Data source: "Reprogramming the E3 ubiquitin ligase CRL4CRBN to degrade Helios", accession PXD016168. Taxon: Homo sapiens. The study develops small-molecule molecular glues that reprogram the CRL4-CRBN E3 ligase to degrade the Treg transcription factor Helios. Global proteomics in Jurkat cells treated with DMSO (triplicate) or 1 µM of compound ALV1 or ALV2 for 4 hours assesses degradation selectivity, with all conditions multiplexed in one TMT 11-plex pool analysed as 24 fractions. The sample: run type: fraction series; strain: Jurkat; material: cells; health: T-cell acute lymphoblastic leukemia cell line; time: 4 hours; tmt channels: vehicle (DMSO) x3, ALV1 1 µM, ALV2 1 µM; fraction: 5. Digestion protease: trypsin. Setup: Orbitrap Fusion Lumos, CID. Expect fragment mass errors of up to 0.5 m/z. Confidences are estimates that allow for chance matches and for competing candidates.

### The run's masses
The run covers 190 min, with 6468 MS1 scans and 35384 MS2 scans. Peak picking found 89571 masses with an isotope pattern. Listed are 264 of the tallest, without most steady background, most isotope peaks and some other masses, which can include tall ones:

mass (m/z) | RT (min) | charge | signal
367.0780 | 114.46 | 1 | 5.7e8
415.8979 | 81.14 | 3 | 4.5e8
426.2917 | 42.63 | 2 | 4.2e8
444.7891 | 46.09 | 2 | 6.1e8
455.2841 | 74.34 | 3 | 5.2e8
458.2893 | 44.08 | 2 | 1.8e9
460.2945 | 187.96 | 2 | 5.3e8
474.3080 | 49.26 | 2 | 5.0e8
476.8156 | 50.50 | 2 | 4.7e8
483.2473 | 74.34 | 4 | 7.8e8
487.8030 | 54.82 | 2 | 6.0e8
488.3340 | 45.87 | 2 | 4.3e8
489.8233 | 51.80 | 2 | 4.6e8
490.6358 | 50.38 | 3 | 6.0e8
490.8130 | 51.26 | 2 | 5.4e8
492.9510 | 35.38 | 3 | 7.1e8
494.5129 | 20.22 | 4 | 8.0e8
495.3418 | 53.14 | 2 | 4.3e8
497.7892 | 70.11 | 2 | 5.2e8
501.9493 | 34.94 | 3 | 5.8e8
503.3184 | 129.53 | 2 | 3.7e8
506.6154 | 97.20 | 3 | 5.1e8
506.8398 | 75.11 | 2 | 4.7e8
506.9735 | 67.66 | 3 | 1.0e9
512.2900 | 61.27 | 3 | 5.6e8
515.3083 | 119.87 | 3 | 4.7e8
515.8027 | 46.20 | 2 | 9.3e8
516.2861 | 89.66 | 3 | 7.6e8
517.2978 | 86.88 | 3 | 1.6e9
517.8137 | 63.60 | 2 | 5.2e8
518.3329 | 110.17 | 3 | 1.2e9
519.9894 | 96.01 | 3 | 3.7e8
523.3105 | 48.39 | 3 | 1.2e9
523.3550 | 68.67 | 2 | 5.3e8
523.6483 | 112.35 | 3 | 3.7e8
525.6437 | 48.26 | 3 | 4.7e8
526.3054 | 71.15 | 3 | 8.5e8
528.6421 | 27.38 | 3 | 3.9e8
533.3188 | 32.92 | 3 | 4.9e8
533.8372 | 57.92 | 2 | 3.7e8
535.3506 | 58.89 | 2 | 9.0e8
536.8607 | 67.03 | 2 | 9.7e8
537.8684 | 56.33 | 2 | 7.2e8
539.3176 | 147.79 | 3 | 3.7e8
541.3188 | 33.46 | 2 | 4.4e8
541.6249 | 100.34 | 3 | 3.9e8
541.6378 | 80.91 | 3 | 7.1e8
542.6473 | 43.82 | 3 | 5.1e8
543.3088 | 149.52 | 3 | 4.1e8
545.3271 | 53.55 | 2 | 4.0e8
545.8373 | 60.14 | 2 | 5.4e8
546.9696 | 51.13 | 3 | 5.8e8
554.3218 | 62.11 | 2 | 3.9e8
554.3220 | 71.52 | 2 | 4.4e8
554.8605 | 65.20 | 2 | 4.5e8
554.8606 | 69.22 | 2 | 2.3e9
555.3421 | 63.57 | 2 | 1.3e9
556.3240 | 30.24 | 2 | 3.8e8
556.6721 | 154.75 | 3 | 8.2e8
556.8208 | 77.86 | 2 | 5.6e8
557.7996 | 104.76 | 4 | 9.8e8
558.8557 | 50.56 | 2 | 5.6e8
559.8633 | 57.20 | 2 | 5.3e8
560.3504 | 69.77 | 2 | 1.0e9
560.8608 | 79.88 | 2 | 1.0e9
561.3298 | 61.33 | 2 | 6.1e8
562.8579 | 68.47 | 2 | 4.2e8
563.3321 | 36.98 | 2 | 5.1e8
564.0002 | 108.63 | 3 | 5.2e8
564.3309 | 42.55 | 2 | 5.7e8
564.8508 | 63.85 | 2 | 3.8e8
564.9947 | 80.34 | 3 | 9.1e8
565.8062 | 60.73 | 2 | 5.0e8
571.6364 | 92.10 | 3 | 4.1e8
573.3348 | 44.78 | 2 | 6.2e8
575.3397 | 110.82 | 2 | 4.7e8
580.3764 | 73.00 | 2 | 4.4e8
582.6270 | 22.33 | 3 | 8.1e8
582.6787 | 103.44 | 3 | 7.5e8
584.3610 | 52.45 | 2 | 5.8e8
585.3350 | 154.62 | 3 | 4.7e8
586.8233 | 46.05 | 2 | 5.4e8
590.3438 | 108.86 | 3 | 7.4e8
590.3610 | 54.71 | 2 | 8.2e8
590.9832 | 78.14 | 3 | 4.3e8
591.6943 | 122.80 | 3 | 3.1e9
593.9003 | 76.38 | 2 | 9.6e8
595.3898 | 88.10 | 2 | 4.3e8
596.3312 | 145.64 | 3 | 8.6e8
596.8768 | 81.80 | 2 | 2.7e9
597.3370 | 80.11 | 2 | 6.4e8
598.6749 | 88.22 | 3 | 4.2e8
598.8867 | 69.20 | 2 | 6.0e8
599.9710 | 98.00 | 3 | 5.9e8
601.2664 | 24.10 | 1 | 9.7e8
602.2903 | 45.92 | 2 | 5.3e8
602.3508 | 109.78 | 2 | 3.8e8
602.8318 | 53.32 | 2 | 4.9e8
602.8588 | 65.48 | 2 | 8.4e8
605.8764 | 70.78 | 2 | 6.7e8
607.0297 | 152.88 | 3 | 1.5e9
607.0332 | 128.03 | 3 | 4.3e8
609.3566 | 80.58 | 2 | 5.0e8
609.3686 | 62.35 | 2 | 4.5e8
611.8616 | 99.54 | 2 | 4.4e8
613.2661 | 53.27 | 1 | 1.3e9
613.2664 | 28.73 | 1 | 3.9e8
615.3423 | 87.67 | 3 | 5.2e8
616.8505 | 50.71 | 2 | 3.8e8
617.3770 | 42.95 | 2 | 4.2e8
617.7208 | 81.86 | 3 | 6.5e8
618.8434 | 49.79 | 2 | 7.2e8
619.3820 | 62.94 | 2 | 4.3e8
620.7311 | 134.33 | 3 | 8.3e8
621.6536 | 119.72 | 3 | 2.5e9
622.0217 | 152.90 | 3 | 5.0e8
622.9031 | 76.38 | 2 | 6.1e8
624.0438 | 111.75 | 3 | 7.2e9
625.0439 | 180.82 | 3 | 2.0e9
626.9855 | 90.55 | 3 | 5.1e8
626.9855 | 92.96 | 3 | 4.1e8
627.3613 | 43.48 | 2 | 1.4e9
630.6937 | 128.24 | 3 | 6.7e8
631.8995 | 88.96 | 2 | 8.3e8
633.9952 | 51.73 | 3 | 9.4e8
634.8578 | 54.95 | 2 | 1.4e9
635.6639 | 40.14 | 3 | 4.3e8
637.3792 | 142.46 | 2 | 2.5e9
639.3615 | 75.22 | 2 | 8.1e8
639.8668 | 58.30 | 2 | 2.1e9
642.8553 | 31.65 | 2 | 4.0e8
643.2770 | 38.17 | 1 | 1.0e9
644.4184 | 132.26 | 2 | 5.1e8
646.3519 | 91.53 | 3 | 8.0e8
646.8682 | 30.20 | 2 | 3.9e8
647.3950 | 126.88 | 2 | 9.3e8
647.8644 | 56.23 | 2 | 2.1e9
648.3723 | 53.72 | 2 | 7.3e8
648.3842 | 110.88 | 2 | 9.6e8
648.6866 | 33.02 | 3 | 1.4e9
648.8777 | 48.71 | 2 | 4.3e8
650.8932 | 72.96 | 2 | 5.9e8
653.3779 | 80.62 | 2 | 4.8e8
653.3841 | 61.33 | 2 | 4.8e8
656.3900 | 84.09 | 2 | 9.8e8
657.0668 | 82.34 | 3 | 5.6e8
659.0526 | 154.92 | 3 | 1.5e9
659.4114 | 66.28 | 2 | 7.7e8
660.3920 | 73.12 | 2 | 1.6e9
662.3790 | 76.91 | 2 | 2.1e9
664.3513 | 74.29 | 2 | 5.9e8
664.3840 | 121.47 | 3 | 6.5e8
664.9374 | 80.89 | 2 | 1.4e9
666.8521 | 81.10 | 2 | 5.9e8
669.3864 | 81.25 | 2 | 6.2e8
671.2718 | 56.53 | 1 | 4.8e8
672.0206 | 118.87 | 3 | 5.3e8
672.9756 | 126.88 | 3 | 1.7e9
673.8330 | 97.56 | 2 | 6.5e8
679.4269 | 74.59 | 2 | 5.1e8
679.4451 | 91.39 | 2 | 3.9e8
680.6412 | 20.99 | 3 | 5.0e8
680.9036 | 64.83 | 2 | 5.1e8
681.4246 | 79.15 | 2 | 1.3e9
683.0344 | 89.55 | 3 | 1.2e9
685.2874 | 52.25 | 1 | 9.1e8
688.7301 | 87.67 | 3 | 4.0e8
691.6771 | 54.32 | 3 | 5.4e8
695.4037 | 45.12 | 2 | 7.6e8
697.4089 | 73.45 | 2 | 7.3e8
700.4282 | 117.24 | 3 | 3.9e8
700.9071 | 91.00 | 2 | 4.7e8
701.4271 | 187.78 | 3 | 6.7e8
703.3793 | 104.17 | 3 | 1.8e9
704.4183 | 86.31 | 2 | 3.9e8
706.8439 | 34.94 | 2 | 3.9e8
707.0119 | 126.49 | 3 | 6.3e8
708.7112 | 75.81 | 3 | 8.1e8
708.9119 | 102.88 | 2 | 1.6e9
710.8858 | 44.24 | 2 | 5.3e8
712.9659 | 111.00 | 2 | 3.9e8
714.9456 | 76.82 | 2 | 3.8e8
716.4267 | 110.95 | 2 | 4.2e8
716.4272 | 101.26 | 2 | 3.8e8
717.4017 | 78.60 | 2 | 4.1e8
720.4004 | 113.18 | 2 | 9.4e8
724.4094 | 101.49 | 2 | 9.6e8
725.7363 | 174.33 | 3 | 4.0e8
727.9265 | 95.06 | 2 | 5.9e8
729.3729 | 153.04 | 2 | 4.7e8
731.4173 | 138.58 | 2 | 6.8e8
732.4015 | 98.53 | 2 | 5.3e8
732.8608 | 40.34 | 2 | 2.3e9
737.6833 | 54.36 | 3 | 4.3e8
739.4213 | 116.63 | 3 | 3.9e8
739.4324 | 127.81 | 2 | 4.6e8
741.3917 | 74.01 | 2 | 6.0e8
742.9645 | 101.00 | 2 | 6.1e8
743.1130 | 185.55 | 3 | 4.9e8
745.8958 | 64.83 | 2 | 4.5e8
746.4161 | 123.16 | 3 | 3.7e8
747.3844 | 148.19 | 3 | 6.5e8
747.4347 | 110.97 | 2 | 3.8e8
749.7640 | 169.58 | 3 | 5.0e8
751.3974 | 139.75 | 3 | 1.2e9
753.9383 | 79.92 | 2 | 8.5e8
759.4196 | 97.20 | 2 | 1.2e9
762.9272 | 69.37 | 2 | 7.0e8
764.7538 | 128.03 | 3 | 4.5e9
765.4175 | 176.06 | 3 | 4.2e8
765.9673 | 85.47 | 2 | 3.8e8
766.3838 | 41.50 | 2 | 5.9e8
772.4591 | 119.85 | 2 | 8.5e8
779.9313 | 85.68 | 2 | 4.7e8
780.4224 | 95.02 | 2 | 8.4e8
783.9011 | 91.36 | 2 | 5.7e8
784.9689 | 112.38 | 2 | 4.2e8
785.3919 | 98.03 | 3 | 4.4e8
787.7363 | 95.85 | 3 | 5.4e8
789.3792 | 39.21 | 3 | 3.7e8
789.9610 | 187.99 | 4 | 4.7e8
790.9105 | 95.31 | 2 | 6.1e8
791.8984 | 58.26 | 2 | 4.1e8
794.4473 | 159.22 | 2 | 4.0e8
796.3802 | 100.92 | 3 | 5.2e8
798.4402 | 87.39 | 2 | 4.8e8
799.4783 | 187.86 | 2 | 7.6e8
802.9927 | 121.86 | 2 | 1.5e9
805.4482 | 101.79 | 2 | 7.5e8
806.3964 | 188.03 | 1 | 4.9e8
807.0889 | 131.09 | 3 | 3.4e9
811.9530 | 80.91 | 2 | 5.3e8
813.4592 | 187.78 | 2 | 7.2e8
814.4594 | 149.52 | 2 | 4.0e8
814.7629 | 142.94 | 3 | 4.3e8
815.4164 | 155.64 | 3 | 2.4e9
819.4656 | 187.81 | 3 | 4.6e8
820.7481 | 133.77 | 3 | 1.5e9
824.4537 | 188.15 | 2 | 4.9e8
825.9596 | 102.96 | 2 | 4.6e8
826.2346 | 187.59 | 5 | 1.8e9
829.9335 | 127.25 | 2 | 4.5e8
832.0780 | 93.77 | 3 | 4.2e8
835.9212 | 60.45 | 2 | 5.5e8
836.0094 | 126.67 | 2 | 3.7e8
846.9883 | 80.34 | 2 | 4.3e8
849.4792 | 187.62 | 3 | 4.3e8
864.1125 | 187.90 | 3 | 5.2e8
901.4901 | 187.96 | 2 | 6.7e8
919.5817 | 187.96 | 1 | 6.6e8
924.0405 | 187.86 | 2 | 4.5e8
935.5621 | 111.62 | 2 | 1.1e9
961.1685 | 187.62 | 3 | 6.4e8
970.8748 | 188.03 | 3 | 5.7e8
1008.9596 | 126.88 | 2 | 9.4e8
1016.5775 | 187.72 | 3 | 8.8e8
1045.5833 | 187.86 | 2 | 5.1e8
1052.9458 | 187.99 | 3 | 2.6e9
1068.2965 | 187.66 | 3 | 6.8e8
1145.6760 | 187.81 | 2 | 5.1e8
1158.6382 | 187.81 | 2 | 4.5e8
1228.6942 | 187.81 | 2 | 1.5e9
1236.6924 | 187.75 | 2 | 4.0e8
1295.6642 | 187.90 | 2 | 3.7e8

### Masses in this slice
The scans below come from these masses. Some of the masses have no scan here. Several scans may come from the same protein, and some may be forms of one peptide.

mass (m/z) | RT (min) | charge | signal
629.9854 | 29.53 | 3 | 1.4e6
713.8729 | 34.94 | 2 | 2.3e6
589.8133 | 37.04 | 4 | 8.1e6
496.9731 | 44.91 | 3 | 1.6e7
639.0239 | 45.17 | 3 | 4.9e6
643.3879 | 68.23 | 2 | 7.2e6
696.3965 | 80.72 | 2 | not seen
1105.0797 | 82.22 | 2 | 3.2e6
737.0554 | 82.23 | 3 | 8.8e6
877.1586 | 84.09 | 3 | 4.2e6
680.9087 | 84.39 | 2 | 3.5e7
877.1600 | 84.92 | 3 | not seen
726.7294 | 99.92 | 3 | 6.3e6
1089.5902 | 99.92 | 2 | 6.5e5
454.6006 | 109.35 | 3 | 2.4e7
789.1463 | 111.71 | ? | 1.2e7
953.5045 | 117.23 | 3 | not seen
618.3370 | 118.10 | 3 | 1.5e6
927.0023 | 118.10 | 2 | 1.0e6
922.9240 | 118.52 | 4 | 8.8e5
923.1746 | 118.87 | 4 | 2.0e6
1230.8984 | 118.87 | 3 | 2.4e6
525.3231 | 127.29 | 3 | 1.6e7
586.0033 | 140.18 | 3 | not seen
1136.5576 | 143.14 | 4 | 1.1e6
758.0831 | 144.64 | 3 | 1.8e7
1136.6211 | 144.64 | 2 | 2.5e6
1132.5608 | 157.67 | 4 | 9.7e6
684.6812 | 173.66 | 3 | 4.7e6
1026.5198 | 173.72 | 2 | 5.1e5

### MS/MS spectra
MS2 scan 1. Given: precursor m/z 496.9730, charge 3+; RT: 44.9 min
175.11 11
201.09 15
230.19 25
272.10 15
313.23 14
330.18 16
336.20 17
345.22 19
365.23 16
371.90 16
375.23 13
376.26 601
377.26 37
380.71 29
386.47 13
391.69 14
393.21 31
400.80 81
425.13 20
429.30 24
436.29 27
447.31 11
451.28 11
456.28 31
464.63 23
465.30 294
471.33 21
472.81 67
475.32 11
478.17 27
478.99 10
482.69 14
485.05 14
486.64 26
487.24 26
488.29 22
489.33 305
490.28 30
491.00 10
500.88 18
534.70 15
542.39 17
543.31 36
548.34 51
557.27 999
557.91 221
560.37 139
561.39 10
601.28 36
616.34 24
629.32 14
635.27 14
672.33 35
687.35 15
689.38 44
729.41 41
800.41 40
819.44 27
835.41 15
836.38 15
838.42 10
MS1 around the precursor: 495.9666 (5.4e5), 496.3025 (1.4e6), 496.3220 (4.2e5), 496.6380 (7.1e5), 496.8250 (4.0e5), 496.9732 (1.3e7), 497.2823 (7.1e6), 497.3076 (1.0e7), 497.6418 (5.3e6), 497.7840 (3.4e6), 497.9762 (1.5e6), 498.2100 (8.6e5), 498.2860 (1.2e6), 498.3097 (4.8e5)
Possible identities: {"K(tmt)EELAEALK(tmt)": "likely, 70%", "(tmt)-KEELAEALK(tmt)": "unlikely, 25%"}
Source protein: DNA replication licensing factor MCM4 (MCM4, P33991)
Identified fragments (first sequence): 557.27 b_8²⁺, 376.26 y_1, 489.33 y_2, 465.30 b_6²⁺, 560.37 y_3, 400.80 b_5²⁺, 548.34 b_8-H2O²⁺, 689.38 y_4, 729.41 b_4, 800.41 b_5, 377.26 y_1 isotope, 543.31 y_3-NH3, 456.28 b_6-H2O²⁺, 490.28 y_2 isotope, 380.71 y_5²⁺, 487.24 b_2, 616.34 b_3, 471.33 y_2-H2O, 561.39 y_3 isotope

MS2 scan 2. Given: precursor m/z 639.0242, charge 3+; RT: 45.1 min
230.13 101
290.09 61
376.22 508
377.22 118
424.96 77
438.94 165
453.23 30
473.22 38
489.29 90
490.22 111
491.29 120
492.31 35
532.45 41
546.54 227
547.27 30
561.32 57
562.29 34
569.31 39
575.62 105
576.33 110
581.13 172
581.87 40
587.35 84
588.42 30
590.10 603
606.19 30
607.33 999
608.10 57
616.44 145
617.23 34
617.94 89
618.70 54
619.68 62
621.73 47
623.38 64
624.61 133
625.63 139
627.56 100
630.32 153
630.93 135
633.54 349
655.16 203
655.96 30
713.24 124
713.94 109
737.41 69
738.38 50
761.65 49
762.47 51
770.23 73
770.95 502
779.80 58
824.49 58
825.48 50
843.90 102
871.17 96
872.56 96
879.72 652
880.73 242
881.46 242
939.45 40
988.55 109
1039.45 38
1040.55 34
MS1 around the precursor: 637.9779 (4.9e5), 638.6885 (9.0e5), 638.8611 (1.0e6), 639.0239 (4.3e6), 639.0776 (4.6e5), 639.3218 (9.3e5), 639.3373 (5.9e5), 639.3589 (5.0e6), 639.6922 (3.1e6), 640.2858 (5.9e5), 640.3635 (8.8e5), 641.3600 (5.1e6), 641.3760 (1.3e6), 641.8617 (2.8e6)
Possible identities: {"(tmt)-K(tmt)C(cam)ETNSVFDK(tmt)": "confident, 99%"}
Source protein: Cilia- and flagella-associated protein 97 (CFAP97, Q9P2B7)
Identified fragments: 590.10 b_6²⁺, 376.22 y_1, 546.54 b_5²⁺, 438.94 b_3²⁺, 630.32 b_7-H2O²⁺, 713.24 b_8²⁺, 491.29 y_2, 377.22 y_1 isotope, 489.29 b_4²⁺, 587.35 b_1, 737.41 y_4, 824.49 y_5, 1039.45 y_7, 473.22 y_2-H2O, 492.31 y_2 isotope, 588.42 b_1 isotope

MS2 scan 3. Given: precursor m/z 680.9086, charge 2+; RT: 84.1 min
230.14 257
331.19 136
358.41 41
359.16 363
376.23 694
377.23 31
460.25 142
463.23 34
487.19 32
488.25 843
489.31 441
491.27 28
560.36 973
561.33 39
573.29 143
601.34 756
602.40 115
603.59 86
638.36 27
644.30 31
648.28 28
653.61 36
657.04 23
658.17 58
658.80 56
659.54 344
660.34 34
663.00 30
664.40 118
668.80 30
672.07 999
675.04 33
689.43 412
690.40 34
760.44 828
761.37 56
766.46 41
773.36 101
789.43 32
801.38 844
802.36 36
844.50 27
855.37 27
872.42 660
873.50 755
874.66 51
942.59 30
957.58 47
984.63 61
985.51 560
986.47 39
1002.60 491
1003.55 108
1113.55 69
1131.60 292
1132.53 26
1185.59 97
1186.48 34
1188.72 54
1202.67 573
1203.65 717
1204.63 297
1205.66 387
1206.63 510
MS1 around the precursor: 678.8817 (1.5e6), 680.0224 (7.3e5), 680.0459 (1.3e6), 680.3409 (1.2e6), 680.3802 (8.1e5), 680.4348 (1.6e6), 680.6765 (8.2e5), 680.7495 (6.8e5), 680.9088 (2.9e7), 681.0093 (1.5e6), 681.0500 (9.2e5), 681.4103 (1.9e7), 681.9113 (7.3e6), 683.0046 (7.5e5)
Possible identities: {"(tmt)-EELAEALK(tmt)": "confident, 99%"}
Source protein: DNA replication licensing factor MCM4 (MCM4, P33991)
Identified fragments: 672.07 precursor-H2O²⁺, 560.36 y_3, 801.38 b_5, 488.25 b_2, 760.44 y_5, 601.34 b_3, 873.50 y_6, 376.23 y_1, 872.42 b_6, 985.51 b_7, 1002.60 y_7, 689.43 y_4, 359.16 b_1, 573.29 a_3, 460.25 a_2, 331.19 a_1, 602.40 b_3 isotope, 1003.55 y_7 isotope, 773.36 a_5, 984.63 y_7-H2O, 761.37 y_5 isotope, 874.66 y_6 isotope, 957.58 a_7, 561.33 y_3 isotope, 986.47 b_7 isotope, 802.36 b_5 isotope, 690.40 y_4 isotope, 644.30 a_4, 377.23 y_1 isotope, 844.50 a_6

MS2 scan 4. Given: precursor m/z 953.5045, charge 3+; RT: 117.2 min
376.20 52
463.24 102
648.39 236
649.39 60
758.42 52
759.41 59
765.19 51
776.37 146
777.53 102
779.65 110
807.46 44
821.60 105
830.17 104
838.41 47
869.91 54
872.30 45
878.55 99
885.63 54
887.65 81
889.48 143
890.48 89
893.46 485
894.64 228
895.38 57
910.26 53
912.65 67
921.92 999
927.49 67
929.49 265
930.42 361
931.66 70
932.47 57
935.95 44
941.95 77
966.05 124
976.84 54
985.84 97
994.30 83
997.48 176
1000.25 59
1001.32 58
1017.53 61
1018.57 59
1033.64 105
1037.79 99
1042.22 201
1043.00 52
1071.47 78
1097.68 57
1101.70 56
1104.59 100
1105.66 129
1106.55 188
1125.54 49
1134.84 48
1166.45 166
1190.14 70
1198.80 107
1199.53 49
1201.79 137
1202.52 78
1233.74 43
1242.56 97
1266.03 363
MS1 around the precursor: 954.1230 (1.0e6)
Possible identities: {"SQGLSQLYHNQSQGLLSQLQGQSK(tmt)": "probable, 90%"}
Source protein: Eukaryotic translation initiation factor 4 gamma 2 (EIF4G2, P78344)
Identified fragments: 921.92 b_17²⁺, 648.39 y_4, 1042.22 b_19²⁺, 1106.55 b_20²⁺, 997.48 b_9-NH3, 776.37 y_5, 889.48 y_6, 1198.80 b_22²⁺, 821.60 b_15²⁺, 463.24 y_2, 1104.59 y_8, 1242.56 b_23²⁺, 985.84 b_18²⁺, 890.48 y_6 isotope, 1017.53 y_7, 649.39 y_4 isotope, 759.41 y_5-NH3, 376.20 y_1, 1125.54 b_21-H2O²⁺

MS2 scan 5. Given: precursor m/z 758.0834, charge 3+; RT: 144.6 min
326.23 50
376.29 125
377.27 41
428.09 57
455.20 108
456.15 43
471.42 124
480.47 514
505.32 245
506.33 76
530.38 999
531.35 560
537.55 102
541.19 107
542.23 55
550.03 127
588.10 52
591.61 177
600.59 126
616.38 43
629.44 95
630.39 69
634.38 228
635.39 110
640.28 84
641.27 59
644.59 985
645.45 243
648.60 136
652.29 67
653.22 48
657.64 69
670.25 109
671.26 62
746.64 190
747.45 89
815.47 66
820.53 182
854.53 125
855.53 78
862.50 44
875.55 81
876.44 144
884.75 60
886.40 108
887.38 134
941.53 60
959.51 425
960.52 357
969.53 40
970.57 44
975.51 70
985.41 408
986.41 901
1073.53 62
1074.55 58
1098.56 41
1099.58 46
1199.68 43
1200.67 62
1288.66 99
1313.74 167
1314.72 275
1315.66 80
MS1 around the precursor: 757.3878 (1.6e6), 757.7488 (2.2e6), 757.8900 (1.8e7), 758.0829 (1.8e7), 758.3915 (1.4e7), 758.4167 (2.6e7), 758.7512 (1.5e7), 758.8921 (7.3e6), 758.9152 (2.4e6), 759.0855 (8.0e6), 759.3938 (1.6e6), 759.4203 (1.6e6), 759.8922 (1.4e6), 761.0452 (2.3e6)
Possible identities: {"(tmt)-TSLLPIDETNPDLEEK(tmt)": "confident, 99%"}
Source protein: Activating transcription factor 7-interacting protein 1 (ATF7IP, Q6VMQ6)
Identified fragments: 644.59 b_4, 480.47 y_6²⁺, 959.51 y_6, 505.32 y_2, 645.45 b_4 isotope, 634.38 y_3, 591.61 b_9-H2O²⁺, 1313.74 b_10, 648.60 b_10-H2O²⁺, 550.03 b_8²⁺, 600.59 b_9²⁺, 376.29 y_1, 854.53 b_6, 635.39 y_3 isotope, 537.55 y_7²⁺, 747.45 y_4, 875.55 b_14-H2O²⁺, 855.53 b_6 isotope, 506.33 y_2 isotope, 652.29 y_9²⁺, 1073.53 y_7, 588.10 y_8²⁺, 862.50 y_5, 1199.68 b_9, 377.27 y_1 isotope, 1098.56 b_8, 969.53 b_7

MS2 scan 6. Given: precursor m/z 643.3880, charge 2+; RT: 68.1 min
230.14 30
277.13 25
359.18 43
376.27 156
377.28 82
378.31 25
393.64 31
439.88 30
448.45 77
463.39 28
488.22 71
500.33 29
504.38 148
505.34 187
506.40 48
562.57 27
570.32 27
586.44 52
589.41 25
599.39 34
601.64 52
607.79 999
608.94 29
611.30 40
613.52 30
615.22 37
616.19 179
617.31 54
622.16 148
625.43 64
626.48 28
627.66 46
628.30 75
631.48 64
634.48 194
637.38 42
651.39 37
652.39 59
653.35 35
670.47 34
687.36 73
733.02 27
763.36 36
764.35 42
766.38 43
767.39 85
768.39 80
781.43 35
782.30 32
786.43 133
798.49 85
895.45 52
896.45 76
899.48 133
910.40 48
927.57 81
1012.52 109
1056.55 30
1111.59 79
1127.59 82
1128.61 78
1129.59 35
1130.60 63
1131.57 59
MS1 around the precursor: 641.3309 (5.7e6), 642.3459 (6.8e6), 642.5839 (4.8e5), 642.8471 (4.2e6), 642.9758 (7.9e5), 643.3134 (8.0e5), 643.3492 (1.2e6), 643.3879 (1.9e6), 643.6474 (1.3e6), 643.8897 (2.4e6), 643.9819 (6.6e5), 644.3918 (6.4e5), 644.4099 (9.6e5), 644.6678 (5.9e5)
Possible identities: {"(tmt)-EEQAVLLVR": "confident, 99%"}
Source protein: GAS2-like protein 1 (GAS2L1, Q99501)
Identified fragments: 634.48 precursor-H2O²⁺, 616.19 b_3, 899.48 b_6, 786.43 b_5, 1012.52 b_7, 798.49 y_7, 927.57 y_8, 1111.59 b_8, 687.36 b_4, 488.22 b_2, 652.39 y_6-H2O, 617.31 b_3 isotope, 359.18 b_1, 781.43 y_7-NH3, 670.47 y_6, 500.33 y_4

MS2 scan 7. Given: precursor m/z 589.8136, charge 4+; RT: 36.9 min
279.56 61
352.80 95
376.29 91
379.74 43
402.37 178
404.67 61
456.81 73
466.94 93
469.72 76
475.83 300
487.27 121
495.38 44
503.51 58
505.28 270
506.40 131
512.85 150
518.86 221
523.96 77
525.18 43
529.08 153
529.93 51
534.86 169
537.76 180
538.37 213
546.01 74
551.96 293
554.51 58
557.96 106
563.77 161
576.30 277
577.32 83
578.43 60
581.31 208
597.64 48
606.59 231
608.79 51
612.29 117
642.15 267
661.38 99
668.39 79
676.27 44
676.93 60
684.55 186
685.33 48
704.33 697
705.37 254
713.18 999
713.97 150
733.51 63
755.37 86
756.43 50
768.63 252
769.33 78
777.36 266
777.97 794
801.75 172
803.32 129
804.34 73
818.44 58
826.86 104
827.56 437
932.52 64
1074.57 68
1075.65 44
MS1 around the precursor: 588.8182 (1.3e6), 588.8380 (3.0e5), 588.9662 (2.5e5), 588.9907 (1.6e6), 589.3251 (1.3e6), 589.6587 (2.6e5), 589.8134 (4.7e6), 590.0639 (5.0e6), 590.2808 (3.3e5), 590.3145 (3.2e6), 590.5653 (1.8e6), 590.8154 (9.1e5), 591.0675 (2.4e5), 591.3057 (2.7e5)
Possible identities: {"(tmt)-TSSAQVEGGVHS(-h2o)LHSYEK(tmt)": "probable, 85%", "something else": "unlikely, 15%"}
Source protein: Inosine-5'-monophosphate dehydrogenase 2 (IMPDH2, P12268)
Identified fragments: 713.18 y_11²⁺, 704.33 b_5, 475.83 y_11³⁺, 551.96 y_13³⁺, 576.30 b_4, 505.28 y_2 or b_3, 642.15 b_11²⁺, 777.36 y_12²⁺, 705.37 b_5 isotope, 606.59 y_8²⁺, 518.86 y_12³⁺, 684.55 y_10²⁺, 537.76 y_7²⁺, 801.75 b_14²⁺, 534.86 b_14³⁺, 563.77 b_15³⁺, 803.32 b_6, 487.27 b_3-H2O or y_2-H2O, 826.86 y_13²⁺, 376.29 y_1, 755.37 y_4, 577.32 b_4 isotope, 668.39 y_3, 523.96 b_9²⁺, 804.34 b_6 isotope, 1074.57 y_7, 932.52 b_7, 756.43 y_4 isotope, 1075.65 y_7 isotope

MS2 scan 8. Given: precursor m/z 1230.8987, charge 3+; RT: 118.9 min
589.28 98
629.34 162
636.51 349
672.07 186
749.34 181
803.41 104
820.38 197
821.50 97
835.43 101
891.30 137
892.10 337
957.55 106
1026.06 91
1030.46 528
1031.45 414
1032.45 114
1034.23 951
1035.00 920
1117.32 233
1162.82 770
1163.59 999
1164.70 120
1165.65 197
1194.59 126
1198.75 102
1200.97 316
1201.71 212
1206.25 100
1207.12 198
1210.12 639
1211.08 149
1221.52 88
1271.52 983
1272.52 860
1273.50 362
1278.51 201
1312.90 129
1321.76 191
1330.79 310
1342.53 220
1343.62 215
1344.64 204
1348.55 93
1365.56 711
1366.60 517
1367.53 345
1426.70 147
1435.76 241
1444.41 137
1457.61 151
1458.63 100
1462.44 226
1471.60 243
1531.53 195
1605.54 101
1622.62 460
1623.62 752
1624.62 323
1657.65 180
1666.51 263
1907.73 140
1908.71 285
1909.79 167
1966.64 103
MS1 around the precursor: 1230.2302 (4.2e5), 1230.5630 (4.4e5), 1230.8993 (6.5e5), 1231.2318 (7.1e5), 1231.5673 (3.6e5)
Possible identities: {"(tmt)-SQALSSSSDEGSPC(cam)PGMGGPLDAPGSPLAC(cam)TEPSR isolated at M+2": "probable, 90%"}
Source protein: GAS2-like protein 1 (GAS2L1, Q99501)
Identified fragments: 1271.52 y_12, 1034.23 y_21²⁺, 1272.52 y_12 isotope, 1162.82 y_23²⁺, 1365.56 b_12, 1030.46 y_9, 1366.60 b_12 isotope, 1622.62 b_14 or y_33²⁺, 1031.45 y_9 isotope, 636.51 y_12²⁺, 1117.32 y_10, 1342.53 y_13, 1343.62 y_13 isotope, 1278.51 b_11, 820.38 y_7, 749.34 y_6, 629.34 b_4, 1457.61 y_14, 1907.73 b_17, 891.30 y_18²⁺, 803.41 b_6, 1605.54 b_14-NH3, 1458.63 y_14 isotope, 1206.25 y_24²⁺, 589.28 y_5, 821.50 y_7 isotope, 1348.55 b_12-NH3, 1221.52 b_10

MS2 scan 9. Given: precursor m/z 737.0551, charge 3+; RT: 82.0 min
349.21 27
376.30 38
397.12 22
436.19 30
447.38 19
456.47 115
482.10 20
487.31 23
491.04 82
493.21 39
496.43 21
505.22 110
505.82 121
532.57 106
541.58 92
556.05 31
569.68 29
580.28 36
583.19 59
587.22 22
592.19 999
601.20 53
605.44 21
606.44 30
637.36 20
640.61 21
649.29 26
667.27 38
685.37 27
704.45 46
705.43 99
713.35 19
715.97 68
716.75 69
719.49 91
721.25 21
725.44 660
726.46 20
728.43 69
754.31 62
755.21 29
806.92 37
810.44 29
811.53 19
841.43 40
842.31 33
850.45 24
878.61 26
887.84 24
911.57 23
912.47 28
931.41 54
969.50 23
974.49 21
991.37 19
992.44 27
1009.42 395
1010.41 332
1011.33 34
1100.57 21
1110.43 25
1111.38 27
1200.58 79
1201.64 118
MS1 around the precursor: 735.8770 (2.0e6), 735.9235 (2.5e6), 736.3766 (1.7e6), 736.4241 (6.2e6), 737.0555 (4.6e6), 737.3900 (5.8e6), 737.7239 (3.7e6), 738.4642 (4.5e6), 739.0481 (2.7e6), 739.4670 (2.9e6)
Possible identities: {"(tmt)-LLGPSLTSTTPASSSSGSSSR": "confident, 99%"}
Source protein: Smoothelin (SMTN, P53814)
Identified fragments: 1009.42 y_11, 505.22 y_11²⁺, 719.49 b_13-H2O²⁺, 728.43 b_13²⁺, 754.31 y_8, 841.43 y_9, 493.21 y_5, 667.27 y_7, 580.28 y_6, 436.19 y_4, 606.44 y_13²⁺, 755.21 y_8 isotope, 810.44 b_6, 912.47 y_10, 349.21 y_3, 992.44 y_11-NH3, 1110.43 y_12, 911.57 b_7, 974.49 b_19²⁺, 811.53 b_6 isotope

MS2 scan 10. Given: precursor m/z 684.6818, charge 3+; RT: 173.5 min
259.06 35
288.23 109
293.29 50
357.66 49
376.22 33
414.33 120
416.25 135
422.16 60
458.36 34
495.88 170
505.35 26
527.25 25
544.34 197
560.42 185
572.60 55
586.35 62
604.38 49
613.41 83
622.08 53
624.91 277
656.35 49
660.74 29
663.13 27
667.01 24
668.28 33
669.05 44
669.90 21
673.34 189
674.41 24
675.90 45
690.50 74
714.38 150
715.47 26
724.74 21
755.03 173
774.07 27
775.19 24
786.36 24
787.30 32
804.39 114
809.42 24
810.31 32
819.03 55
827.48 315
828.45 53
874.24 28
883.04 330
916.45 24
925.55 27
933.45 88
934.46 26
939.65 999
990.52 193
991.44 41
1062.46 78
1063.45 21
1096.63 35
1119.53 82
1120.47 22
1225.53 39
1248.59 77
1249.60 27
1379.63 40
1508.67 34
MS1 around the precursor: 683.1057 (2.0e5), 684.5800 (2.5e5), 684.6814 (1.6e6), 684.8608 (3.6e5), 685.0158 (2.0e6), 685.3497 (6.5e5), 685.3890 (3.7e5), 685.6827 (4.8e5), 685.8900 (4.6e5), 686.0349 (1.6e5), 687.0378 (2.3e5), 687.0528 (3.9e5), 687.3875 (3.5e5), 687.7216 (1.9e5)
Possible identities: {"(tmt)-EVQQLYEEMEQQIR": "confident, 99%"}
Source protein: Ras-related protein Rab-44 (RAB44, Q7Z6P3)
Identified fragments: 939.65 b_13²⁺, 883.04 b_12²⁺, 827.48 b_5, 624.91 b_8²⁺, 544.34 y_4, 990.52 b_6, 673.34 y_5, 560.42 b_7²⁺, 755.03 b_10²⁺, 495.88 b_6²⁺, 714.38 b_4, 416.25 y_3, 414.33 b_5²⁺, 804.39 y_6, 288.23 y_2, 933.45 y_7, 613.41 y_9²⁺, 1119.53 b_7, 1062.46 y_8, 1248.59 b_8, 690.50 b_9²⁺, 586.35 b_3, 819.03 b_11²⁺, 828.45 b_5 isotope, 656.35 y_5-NH3, 991.44 b_6 isotope, 1379.63 b_9, 1225.53 y_9, 458.36 b_2, 1508.67 b_10, 1249.60 b_8 isotope, 715.47 b_4 isotope, 934.46 y_7 isotope, 527.25 y_4-NH3, 916.45 y_7-NH3, 674.41 y_5 isotope, 809.42 b_5-H2O, 786.36 y_6-H2O, 1120.47 b_7 isotope, 1063.45 y_8 isotope

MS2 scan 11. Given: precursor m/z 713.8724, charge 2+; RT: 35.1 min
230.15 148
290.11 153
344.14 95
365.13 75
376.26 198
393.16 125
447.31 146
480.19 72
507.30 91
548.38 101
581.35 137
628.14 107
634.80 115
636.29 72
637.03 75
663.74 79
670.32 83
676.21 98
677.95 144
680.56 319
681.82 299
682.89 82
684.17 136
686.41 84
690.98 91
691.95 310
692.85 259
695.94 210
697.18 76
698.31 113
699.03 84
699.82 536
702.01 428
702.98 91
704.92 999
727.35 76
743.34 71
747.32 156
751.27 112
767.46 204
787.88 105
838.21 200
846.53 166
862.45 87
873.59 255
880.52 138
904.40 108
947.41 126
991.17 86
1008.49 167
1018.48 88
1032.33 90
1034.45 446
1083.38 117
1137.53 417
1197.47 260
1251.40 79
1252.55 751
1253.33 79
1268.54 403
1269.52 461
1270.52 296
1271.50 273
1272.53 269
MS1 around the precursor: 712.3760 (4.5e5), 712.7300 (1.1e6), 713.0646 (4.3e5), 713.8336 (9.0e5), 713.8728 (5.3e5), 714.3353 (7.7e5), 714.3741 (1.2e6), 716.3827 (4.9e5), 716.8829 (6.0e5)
Possible identities: {"(tmt)-YSTVSLQEDR": "confident, 99%"}
Source protein: Hyccin 2 (HYCC2, Q8IXS8)
Identified fragments: 704.92 precursor-H2O²⁺, 1252.55 b_9, 1034.45 y_9, 1137.53 b_8, 767.46 b_5, 1008.49 b_7, 846.53 y_7, 747.32 y_6, 290.11 y_2, 880.52 b_6, 581.35 b_3, 947.41 y_8, 393.16 b_1, 862.45 b_6-H2O, 480.19 b_2

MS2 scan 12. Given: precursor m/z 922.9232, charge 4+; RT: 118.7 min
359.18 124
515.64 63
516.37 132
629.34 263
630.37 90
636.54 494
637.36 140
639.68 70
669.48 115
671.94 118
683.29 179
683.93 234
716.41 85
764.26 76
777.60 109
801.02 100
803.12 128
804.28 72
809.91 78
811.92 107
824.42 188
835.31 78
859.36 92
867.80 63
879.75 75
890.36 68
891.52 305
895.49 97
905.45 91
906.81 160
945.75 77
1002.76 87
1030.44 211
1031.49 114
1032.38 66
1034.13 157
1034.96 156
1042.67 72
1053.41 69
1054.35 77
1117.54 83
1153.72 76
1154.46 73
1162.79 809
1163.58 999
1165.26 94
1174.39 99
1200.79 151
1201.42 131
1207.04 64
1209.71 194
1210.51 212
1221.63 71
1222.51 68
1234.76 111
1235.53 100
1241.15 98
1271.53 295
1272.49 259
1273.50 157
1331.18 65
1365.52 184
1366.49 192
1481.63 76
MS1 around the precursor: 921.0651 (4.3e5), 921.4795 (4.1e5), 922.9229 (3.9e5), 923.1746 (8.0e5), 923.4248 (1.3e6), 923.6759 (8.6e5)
Possible identities: {"(tmt)-SQALSSSSDEGSPC(cam)PGMGGPLDAPGSPLAC(cam)TEPSR": "probable, 90%"}
Source protein: GAS2-like protein 1 (GAS2L1, Q99501)
Identified fragments: 1162.79 y_23²⁺, 636.54 y_12²⁺, 891.52 y_18²⁺, 1271.53 y_12, 629.34 b_4, 1272.49 y_12 isotope, 1030.44 y_9, 1209.71 b_23²⁺, 1366.49 b_12 isotope, 1365.52 b_12, 683.29 b_12²⁺, 1034.13 y_21²⁺, 359.18 y_3, 671.94 y_13²⁺, 1031.49 y_9 isotope, 1234.76 y_25²⁺, 811.92 b_14²⁺, 1174.39 y_11 or b_22²⁺, 630.37 b_4 isotope, 716.41 b_5, 1117.54 y_10, 1221.63 b_10, 890.36 b_7, 1222.51 b_10 isotope, 515.64 y_9²⁺

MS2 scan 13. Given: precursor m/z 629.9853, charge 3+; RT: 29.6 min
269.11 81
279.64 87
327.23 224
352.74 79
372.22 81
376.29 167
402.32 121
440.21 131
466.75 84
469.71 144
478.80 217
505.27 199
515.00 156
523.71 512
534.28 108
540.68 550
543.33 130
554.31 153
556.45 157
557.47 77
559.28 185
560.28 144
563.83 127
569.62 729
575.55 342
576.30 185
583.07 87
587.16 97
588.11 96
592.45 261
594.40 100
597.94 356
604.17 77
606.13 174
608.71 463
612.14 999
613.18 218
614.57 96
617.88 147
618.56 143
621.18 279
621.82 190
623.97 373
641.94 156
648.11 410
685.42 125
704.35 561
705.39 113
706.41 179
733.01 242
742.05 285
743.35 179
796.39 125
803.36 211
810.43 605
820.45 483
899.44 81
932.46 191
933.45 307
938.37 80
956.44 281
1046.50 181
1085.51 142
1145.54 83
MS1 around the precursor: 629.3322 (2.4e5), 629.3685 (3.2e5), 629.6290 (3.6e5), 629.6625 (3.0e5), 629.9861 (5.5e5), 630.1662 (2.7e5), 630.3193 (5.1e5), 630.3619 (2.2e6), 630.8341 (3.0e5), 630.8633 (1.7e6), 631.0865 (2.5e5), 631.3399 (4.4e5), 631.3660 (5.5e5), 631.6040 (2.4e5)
Compared with scan 7, the neutral mass is about 468.29 Da lighter. Shared peaks include that scan's b_4, b_5, b_6, b_7, b_9²⁺ and b_11²⁺. Shifted by that mass, divided by the ion's charge: scan 7's y_7 to 606.13 (y_5 here), y_8²⁺ to 372.22 (y_6²⁺ here), y_11²⁺ to 478.80 (y_9²⁺ here), y_12²⁺ to 543.33 (y_10²⁺ here).
Possible identities: {"(tmt)-TSSAQVEGGVHSLHSY": "confident, 99%"}
Source protein: Inosine-5'-monophosphate dehydrogenase 2 (IMPDH2, P12268)
Identified fragments: 569.62 b_15³⁺, 810.43 b_14²⁺, 704.35 b_5, 540.68 b_14³⁺, 523.71 b_9²⁺, 623.97 precursor-H2O³⁺, 742.05 b_13²⁺, 956.44 y_9, 733.01 b_13-H2O²⁺, 478.80 y_9²⁺, 803.36 b_6, 505.27 b_3, 932.46 b_7, 576.30 b_4, 1046.50 b_9, 743.35 y_6, 606.13 y_5, 641.94 b_11²⁺, 1085.51 y_10, 543.33 y_10²⁺, 685.42 b_12²⁺, 705.39 b_5 isotope, 1145.54 b_10, 899.44 y_8, 269.11 y_2, 372.22 y_6²⁺, 352.74 b_5²⁺

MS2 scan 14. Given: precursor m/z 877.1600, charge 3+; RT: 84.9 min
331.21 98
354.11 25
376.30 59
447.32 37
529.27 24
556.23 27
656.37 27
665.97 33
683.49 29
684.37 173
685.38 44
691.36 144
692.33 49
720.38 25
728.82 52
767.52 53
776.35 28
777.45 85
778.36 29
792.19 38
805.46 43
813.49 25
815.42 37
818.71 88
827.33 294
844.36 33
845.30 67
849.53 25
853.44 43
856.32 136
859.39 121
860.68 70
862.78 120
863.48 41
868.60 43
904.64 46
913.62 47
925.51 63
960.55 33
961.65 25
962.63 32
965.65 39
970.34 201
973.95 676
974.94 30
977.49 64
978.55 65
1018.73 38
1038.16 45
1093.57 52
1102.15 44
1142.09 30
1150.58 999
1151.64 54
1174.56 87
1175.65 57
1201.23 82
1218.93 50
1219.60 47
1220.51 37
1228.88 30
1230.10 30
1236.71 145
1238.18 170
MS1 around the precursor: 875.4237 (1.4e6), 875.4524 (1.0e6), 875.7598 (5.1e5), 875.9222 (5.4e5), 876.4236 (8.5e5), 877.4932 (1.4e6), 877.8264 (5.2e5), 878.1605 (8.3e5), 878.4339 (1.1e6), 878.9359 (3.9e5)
Possible identities: {"(tmt)-TPQQPPVPPQRPMAALPPPPAGR": "confident, 99%"}
Source protein: Lymphocyte cytosolic protein 2 (LCP2, Q13094)
Identified fragments: 1150.58 y_22²⁺, 973.95 y_19²⁺, 827.33 y_16²⁺, 970.34 b_16²⁺, 684.37 b_4, 691.36 y_7, 331.21 b_1, 1174.56 y_12, 977.49 b_7, 1175.65 y_12 isotope, 692.33 y_7 isotope, 913.62 b_15²⁺, 685.38 b_4 isotope, 1018.73 b_17²⁺, 960.55 b_7-NH3, 665.97 y_13²⁺, 556.23 b_3, 961.65 b_7-NH3 isotope

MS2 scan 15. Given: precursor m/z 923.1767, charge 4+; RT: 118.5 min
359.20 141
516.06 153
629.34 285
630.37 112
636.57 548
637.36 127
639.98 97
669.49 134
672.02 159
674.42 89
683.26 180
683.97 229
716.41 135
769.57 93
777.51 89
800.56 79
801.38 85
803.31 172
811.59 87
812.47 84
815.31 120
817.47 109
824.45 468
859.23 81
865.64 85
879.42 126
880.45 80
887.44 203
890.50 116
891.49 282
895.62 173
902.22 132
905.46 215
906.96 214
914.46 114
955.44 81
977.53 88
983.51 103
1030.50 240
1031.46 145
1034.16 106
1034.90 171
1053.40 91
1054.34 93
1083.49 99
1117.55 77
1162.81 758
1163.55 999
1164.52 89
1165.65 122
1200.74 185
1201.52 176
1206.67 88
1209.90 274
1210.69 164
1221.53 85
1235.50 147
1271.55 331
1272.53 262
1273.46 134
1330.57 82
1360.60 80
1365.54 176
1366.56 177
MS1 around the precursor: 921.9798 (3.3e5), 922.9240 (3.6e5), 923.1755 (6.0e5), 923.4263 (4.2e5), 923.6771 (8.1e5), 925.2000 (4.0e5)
Possible identities: {"(tmt)-SQALSSSSDEGSPC(cam)PGMGGPLDAPGSPLAC(cam)TEPSR isolated at M+1": "probable, 90%"}
Source protein: GAS2-like protein 1 (GAS2L1, Q99501)
Identified fragments: 1162.81 y_23²⁺, 636.57 y_12²⁺, 1271.55 y_12, 629.34 b_4, 891.49 y_18²⁺, 1272.53 y_12 isotope, 1030.50 y_9, 1366.56 b_12 isotope, 1365.54 b_12, 803.31 b_6 or y_7-NH3, 1031.46 y_9 isotope, 359.20 y_3, 716.41 b_5, 890.50 b_7, 630.37 b_4 isotope, 1034.16 y_21²⁺, 977.53 b_8, 1221.53 b_10, 1330.57 b_26²⁺, 1117.55 y_10

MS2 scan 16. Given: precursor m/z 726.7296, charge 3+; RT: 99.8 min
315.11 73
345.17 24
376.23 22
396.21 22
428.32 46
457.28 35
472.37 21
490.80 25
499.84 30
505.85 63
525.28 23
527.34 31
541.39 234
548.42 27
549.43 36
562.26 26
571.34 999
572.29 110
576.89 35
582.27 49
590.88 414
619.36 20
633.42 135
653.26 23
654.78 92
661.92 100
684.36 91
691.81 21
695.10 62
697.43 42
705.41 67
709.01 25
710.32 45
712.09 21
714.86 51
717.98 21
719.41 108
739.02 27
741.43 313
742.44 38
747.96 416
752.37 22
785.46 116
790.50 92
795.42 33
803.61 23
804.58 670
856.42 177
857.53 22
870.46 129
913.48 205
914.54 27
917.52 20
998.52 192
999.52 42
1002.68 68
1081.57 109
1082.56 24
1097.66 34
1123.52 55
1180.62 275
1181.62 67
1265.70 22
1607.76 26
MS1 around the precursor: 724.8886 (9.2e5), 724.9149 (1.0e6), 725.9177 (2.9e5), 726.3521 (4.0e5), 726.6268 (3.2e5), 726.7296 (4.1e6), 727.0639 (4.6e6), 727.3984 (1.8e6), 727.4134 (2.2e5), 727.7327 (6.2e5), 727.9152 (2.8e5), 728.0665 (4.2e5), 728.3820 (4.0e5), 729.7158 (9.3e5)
Possible identities: {"(tmt)-LEQGQAGPAVQEGLPEGLR": "confident, 99%"}
Source protein: Ras-related protein Rab-44 (RAB44, Q7Z6P3)
Identified fragments: 571.34 y_5, 804.58 b_14²⁺, 747.96 b_13²⁺, 590.88 b_10²⁺, 741.43 y_7, 1180.62 b_10, 541.39 b_9²⁺, 913.48 b_7, 998.52 y_9, 856.42 b_6, 633.42 y_12²⁺, 870.46 y_8, 785.46 b_5, 572.29 y_5 isotope, 1081.57 b_9, 719.41 b_12²⁺, 661.92 y_13²⁺, 654.78 b_11²⁺, 684.36 y_6, 1002.68 b_18²⁺, 1181.62 b_10 isotope, 697.43 y_14²⁺, 999.52 y_9 isotope, 742.44 y_7 isotope, 549.43 y_10²⁺, 1097.66 y_10, 795.42 b_14-H2O²⁺, 499.84 y_9²⁺, 739.02 b_13-H2O²⁺, 914.54 b_7 isotope, 1607.76 b_14, 490.80 y_9-H2O²⁺, 345.17 y_3, 1082.56 b_9 isotope, 1265.70 y_12, 752.37 y_15-H2O²⁺, 857.53 b_6 isotope, 472.37 b_2

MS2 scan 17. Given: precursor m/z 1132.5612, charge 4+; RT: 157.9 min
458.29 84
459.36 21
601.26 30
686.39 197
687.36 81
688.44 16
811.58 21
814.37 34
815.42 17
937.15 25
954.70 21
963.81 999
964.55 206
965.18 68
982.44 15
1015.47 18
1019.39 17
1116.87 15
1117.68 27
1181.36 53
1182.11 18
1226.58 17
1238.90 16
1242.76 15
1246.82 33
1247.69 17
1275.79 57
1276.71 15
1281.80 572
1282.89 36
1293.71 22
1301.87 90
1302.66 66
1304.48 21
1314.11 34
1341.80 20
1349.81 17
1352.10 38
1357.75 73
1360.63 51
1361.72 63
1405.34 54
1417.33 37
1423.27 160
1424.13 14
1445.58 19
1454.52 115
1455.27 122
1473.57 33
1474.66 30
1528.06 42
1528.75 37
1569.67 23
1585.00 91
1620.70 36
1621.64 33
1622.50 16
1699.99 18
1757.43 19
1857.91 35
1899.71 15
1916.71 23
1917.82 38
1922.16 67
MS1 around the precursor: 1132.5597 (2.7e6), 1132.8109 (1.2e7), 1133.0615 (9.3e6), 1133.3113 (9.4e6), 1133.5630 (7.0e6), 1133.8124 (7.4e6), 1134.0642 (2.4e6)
Possible identities: {"(tmt)-QNEPGLQTEDVQK(tmt)PPLQMDNSVFLDDDSNQPMPVSR": "probable, 90%"}
Source protein: UPF0688 protein C1orf174 (C1orf174, Q8IYL3)
Identified fragments: 963.81 b_13²⁺, 686.39 y_6, 1454.52 b_22²⁺, 1301.87 y_23²⁺, 458.29 y_4, 687.36 y_6 isotope, 1181.36 b_17²⁺, 1360.63 y_12, 1528.06 b_23²⁺, 1620.70 y_14, 814.37 y_7, 1246.82 b_18²⁺, 1473.57 y_13, 1621.64 y_14 isotope, 1474.66 y_13 isotope, 601.26 b_3, 1304.48 b_19²⁺, 459.36 y_4 isotope, 1341.80 b_10, 815.42 y_7 isotope

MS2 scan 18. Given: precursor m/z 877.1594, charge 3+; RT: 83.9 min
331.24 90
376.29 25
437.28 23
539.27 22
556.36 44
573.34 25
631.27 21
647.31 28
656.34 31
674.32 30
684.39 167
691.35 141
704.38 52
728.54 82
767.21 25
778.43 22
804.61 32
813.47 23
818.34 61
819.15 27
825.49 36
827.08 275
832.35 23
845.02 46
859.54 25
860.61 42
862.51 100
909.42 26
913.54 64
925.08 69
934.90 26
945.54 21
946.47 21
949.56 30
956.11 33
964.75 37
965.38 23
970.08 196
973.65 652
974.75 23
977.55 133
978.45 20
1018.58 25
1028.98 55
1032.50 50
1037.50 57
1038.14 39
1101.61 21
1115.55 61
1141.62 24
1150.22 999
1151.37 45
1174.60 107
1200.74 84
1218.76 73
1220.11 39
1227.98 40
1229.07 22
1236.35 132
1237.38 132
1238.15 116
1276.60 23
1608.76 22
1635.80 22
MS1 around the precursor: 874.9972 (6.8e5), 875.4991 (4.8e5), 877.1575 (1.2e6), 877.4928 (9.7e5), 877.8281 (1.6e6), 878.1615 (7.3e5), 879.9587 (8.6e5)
Same precursor as scan 14. Recurring here: that scan's b_15²⁺, b_16²⁺, b_17²⁺, y_7, y_12, y_16²⁺, y_19²⁺ and y_22²⁺.
Possible identities: {"(tmt)-TPQQPPVPPQRPMAALPPPPAGR": "confident, 99%"}
Source protein: Lymphocyte cytosolic protein 2 (LCP2, Q13094)
Identified fragments: 1150.22 y_22²⁺, 973.65 y_19²⁺, 827.08 y_16²⁺, 970.08 b_16²⁺, 684.39 b_4, 691.35 y_7, 977.55 b_7, 1174.60 y_12, 331.24 b_1, 728.54 b_11²⁺, 925.08 y_18²⁺, 913.54 b_15²⁺, 1115.55 b_19²⁺, 1037.50 y_20²⁺, 556.36 b_3, 804.61 y_8, 656.34 a_4, 674.32 y_7-NH3, 949.56 a_7, 1018.58 b_17²⁺, 778.43 y_15²⁺, 946.47 y_10, 1101.61 y_21²⁺, 978.45 b_7 isotope

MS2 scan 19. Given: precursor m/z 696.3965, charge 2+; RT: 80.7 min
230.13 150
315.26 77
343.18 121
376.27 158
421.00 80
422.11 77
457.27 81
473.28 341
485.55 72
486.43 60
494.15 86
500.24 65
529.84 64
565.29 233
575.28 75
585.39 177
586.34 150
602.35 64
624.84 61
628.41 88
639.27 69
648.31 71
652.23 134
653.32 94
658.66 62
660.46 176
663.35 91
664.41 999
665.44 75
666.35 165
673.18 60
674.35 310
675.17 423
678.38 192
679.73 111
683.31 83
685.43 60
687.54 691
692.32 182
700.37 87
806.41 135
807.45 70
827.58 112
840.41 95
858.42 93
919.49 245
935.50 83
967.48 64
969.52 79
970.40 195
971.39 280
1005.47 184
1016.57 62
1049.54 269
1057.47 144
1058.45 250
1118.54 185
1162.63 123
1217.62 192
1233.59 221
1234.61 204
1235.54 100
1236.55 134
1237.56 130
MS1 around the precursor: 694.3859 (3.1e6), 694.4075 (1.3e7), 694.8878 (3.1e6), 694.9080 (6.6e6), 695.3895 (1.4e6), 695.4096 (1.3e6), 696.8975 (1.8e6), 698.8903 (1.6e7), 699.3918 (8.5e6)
Possible identities: {"(tmt)-INQDGTFLVR": "confident, 99%"}
Source protein: Lymphocyte cytosolic protein 2 (LCP2, Q13094)
Identified fragments: 687.54 precursor-H2O²⁺, 674.35 y_6-H2O, 1049.54 y_9, 1217.62 b_9, 1118.54 b_8, 1005.47 b_7, 692.32 y_6, 585.39 b_3, 343.18 b_1, 840.41 b_6-H2O, 858.42 b_6, 700.37 b_4, 683.31 b_4-NH3, 935.50 y_8, 457.27 b_2, 315.26 a_1

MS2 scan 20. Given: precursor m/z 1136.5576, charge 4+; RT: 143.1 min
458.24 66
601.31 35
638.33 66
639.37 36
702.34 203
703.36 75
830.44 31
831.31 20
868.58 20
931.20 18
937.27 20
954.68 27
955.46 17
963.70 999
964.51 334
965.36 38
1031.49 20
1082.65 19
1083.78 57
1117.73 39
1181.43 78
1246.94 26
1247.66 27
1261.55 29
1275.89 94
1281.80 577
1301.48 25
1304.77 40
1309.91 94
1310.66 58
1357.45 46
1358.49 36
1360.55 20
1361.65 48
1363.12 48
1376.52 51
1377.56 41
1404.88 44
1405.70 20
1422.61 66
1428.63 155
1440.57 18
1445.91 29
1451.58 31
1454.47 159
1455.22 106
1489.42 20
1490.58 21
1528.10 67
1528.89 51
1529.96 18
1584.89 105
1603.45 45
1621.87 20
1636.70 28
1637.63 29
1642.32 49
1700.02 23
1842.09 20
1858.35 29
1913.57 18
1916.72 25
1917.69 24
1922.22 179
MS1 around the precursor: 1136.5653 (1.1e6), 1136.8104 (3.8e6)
Relative to scan 17, the neutral mass is about 15.99 Da heavier. The peaks in common include scan 17's b_3, b_13²⁺, b_18²⁺, b_22²⁺, b_23²⁺ and y_4. Shifted by that mass, divided by the ion's charge: that scan's y_6 to 702.34, y_7 to 830.44, y_12 to 1376.52, y_14 to 1636.70, y_23²⁺ to 1309.91.
Possible identities: {"(tmt)-QNEPGLQTEDVQK(tmt)PPLQMDNSVFLDDDSNQPM(ox)PVSR": "probable, 90%"}
Source protein: UPF0688 protein C1orf174 (C1orf174, Q8IYL3)
Identified fragments: 963.70 b_13²⁺, 702.34 y_6, 1454.47 b_22²⁺, 1309.91 y_23²⁺, 703.36 y_6 isotope, 1528.10 b_23²⁺, 1422.61 b_11-H2O, 458.24 y_4, 1376.52 y_12, 1404.88 b_21²⁺, 1377.56 y_12 isotope, 601.31 b_3, 830.44 y_7, 1637.63 y_14 isotope, 1261.55 y_11, 1636.70 y_14, 1246.94 b_18²⁺, 1031.49 y_9, 831.31 y_7 isotope

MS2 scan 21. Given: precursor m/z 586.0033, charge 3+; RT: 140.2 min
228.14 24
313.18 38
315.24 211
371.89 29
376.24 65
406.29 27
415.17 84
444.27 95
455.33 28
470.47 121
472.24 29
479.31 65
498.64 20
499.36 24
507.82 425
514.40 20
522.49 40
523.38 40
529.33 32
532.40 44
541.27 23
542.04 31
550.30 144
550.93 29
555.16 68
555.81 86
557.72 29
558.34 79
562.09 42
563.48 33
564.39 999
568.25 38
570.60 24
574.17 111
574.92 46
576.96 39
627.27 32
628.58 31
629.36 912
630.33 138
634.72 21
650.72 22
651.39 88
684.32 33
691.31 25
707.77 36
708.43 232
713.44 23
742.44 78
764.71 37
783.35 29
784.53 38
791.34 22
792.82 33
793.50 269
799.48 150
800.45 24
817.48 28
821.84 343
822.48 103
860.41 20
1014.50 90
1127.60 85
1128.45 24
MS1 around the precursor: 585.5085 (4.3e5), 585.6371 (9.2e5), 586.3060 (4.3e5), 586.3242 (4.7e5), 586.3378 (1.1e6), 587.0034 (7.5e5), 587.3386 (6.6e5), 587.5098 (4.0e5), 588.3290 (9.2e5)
Possible identities: {"(tmt)-TLPSNSQGIPPFLR": "confident, 99%"}
Source protein: Proto-oncogene c-Rel (REL, Q04864)
Identified fragments: 564.39 b_9²⁺, 629.36 y_5, 507.82 y_9²⁺ or b_8²⁺, 315.24 y_5²⁺, 799.48 y_7, 630.33 y_5 isotope, 470.47 b_7-H2O²⁺, 444.27 b_2, 1014.50 b_8 or y_9, 1127.60 b_9, 415.17 b_6²⁺, 479.31 b_7²⁺, 532.40 y_4, 800.45 y_7 isotope, 713.44 y_13²⁺, 541.27 b_3

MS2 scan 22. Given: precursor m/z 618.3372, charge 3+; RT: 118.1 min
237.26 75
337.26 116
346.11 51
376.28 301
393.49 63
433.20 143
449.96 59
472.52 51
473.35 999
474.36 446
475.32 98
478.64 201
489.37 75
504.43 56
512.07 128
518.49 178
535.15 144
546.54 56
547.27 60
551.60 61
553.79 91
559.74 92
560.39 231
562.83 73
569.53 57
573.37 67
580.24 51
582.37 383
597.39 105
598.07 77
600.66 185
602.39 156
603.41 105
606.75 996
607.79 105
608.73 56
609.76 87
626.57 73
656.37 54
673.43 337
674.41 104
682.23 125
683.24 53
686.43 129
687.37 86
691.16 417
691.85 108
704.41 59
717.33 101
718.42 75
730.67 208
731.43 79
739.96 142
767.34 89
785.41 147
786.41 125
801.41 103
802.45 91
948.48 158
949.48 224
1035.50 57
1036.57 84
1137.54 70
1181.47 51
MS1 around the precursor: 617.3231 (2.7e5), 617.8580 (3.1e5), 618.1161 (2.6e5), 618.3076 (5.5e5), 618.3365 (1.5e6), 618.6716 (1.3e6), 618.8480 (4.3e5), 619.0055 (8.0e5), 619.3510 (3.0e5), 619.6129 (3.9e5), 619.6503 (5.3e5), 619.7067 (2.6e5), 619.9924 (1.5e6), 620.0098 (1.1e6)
Possible identities: {"(tmt)-TEIIDFSTDEPK(tmt)": "confident, 99%"}
Source protein: Protein FAM204A (FAM204A, Q9H8W3)
Identified fragments: 473.35 y_2, 691.16 b_10²⁺, 376.28 y_1, 518.49 b_7²⁺, 948.48 b_6, 602.39 y_3, 686.43 b_4, 801.41 b_5, 717.33 y_4, 237.26 y_2²⁺, 626.57 b_9²⁺, 573.37 b_3

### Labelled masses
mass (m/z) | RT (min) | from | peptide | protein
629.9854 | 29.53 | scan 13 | (tmt)-TSSAQVEGGVHSLHSY | IMPDH2
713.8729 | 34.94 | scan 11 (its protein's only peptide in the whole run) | (tmt)-YSTVSLQEDR | HYCC2 (rests on one peptide)
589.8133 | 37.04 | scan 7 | (tmt)-TSSAQVEGGVHS(-h2o)LHSYEK(tmt) | IMPDH2
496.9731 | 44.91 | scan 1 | K(tmt)EELAEALK(tmt) (site uncertain) | MCM4
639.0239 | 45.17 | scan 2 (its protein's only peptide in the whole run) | (tmt)-K(tmt)C(cam)ETNSVFDK(tmt) | CFAP97 (rests on one peptide)
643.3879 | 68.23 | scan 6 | (tmt)-EEQAVLLVR | GAS2L1
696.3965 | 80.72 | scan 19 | (tmt)-INQDGTFLVR | LCP2
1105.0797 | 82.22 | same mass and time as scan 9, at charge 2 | (tmt)-LLGPSLTSTTPASSSSGSSSR | SMTN
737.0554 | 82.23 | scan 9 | (tmt)-LLGPSLTSTTPASSSSGSSSR | SMTN
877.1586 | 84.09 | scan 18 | (tmt)-TPQQPPVPPQRPMAALPPPPAGR | LCP2
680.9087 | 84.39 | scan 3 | (tmt)-EELAEALK(tmt) | MCM4
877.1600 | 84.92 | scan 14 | (tmt)-TPQQPPVPPQRPMAALPPPPAGR | LCP2
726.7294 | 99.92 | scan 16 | (tmt)-LEQGQAGPAVQEGLPEGLR | RAB44
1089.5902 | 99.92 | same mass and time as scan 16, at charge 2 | (tmt)-LEQGQAGPAVQEGLPEGLR | RAB44
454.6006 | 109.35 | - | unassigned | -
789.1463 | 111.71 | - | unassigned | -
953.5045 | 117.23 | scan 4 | SQGLSQLYHNQSQGLLSQLQGQSK(tmt) | EIF4G2
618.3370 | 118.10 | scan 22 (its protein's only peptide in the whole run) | (tmt)-TEIIDFSTDEPK(tmt) | FAM204A (rests on one peptide)
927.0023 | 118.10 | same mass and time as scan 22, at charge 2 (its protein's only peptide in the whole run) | (tmt)-TEIIDFSTDEPK(tmt) | FAM204A (rests on one peptide)
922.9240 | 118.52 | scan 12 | (tmt)-SQALSSSSDEGSPC(cam)PGMGGPLDAPGSPLAC(cam)TEPSR | GAS2L1
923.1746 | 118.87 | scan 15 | (tmt)-SQALSSSSDEGSPC(cam)PGMGGPLDAPGSPLAC(cam)TEPSR isolated at M+1 | GAS2L1
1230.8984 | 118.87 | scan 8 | (tmt)-SQALSSSSDEGSPC(cam)PGMGGPLDAPGSPLAC(cam)TEPSR isolated at M+2 | GAS2L1
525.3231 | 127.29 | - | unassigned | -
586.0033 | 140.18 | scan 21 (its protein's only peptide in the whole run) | (tmt)-TLPSNSQGIPPFLR | REL (rests on one peptide)
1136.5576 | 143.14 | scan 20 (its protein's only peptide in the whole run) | (tmt)-QNEPGLQTEDVQK(tmt)PPLQMDNSVFLDDDSNQPM(ox)PVSR | C1orf174 (rests on one peptide)
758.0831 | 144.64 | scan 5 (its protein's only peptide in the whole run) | (tmt)-TSLLPIDETNPDLEEK(tmt) | ATF7IP (rests on one peptide)
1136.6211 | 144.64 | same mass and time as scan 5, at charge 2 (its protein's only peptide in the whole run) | (tmt)-TSLLPIDETNPDLEEK(tmt) | ATF7IP (rests on one peptide)
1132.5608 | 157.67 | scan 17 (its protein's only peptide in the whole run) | (tmt)-QNEPGLQTEDVQK(tmt)PPLQMDNSVFLDDDSNQPMPVSR | C1orf174 (rests on one peptide)
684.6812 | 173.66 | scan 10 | (tmt)-EVQQLYEEMEQQIR | RAB44
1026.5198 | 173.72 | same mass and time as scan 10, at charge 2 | (tmt)-EVQQLYEEMEQQIR | RAB44

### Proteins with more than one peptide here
- Scans 1 and 3: 2 peptides of DNA replication licensing factor MCM4 (MCM4, P33991). These scans cover residues 798-806 of its 863 residues.
- Scans 6, 8, 12 and 15: 2 peptides of GAS2-like protein 1 (GAS2L1, Q99501). These scans cover residues 440-448 and 595-629 of its 681 residues.
- Scans 7 and 13: 2 peptides of Inosine-5'-monophosphate dehydrogenase 2 (IMPDH2, P12268). These scans cover residues 494-511 of its 514 residues.
- Scans 10 and 16: 2 peptides of Ras-related protein Rab-44 (RAB44, Q7Z6P3). These scans cover residues 222-235 and 632-650 of its 1021 residues.
- Scans 14, 18 and 19: 2 peptides of Lymphocyte cytosolic protein 2 (LCP2, Q13094). These scans cover residues 182-204 and 439-448 of its 533 residues.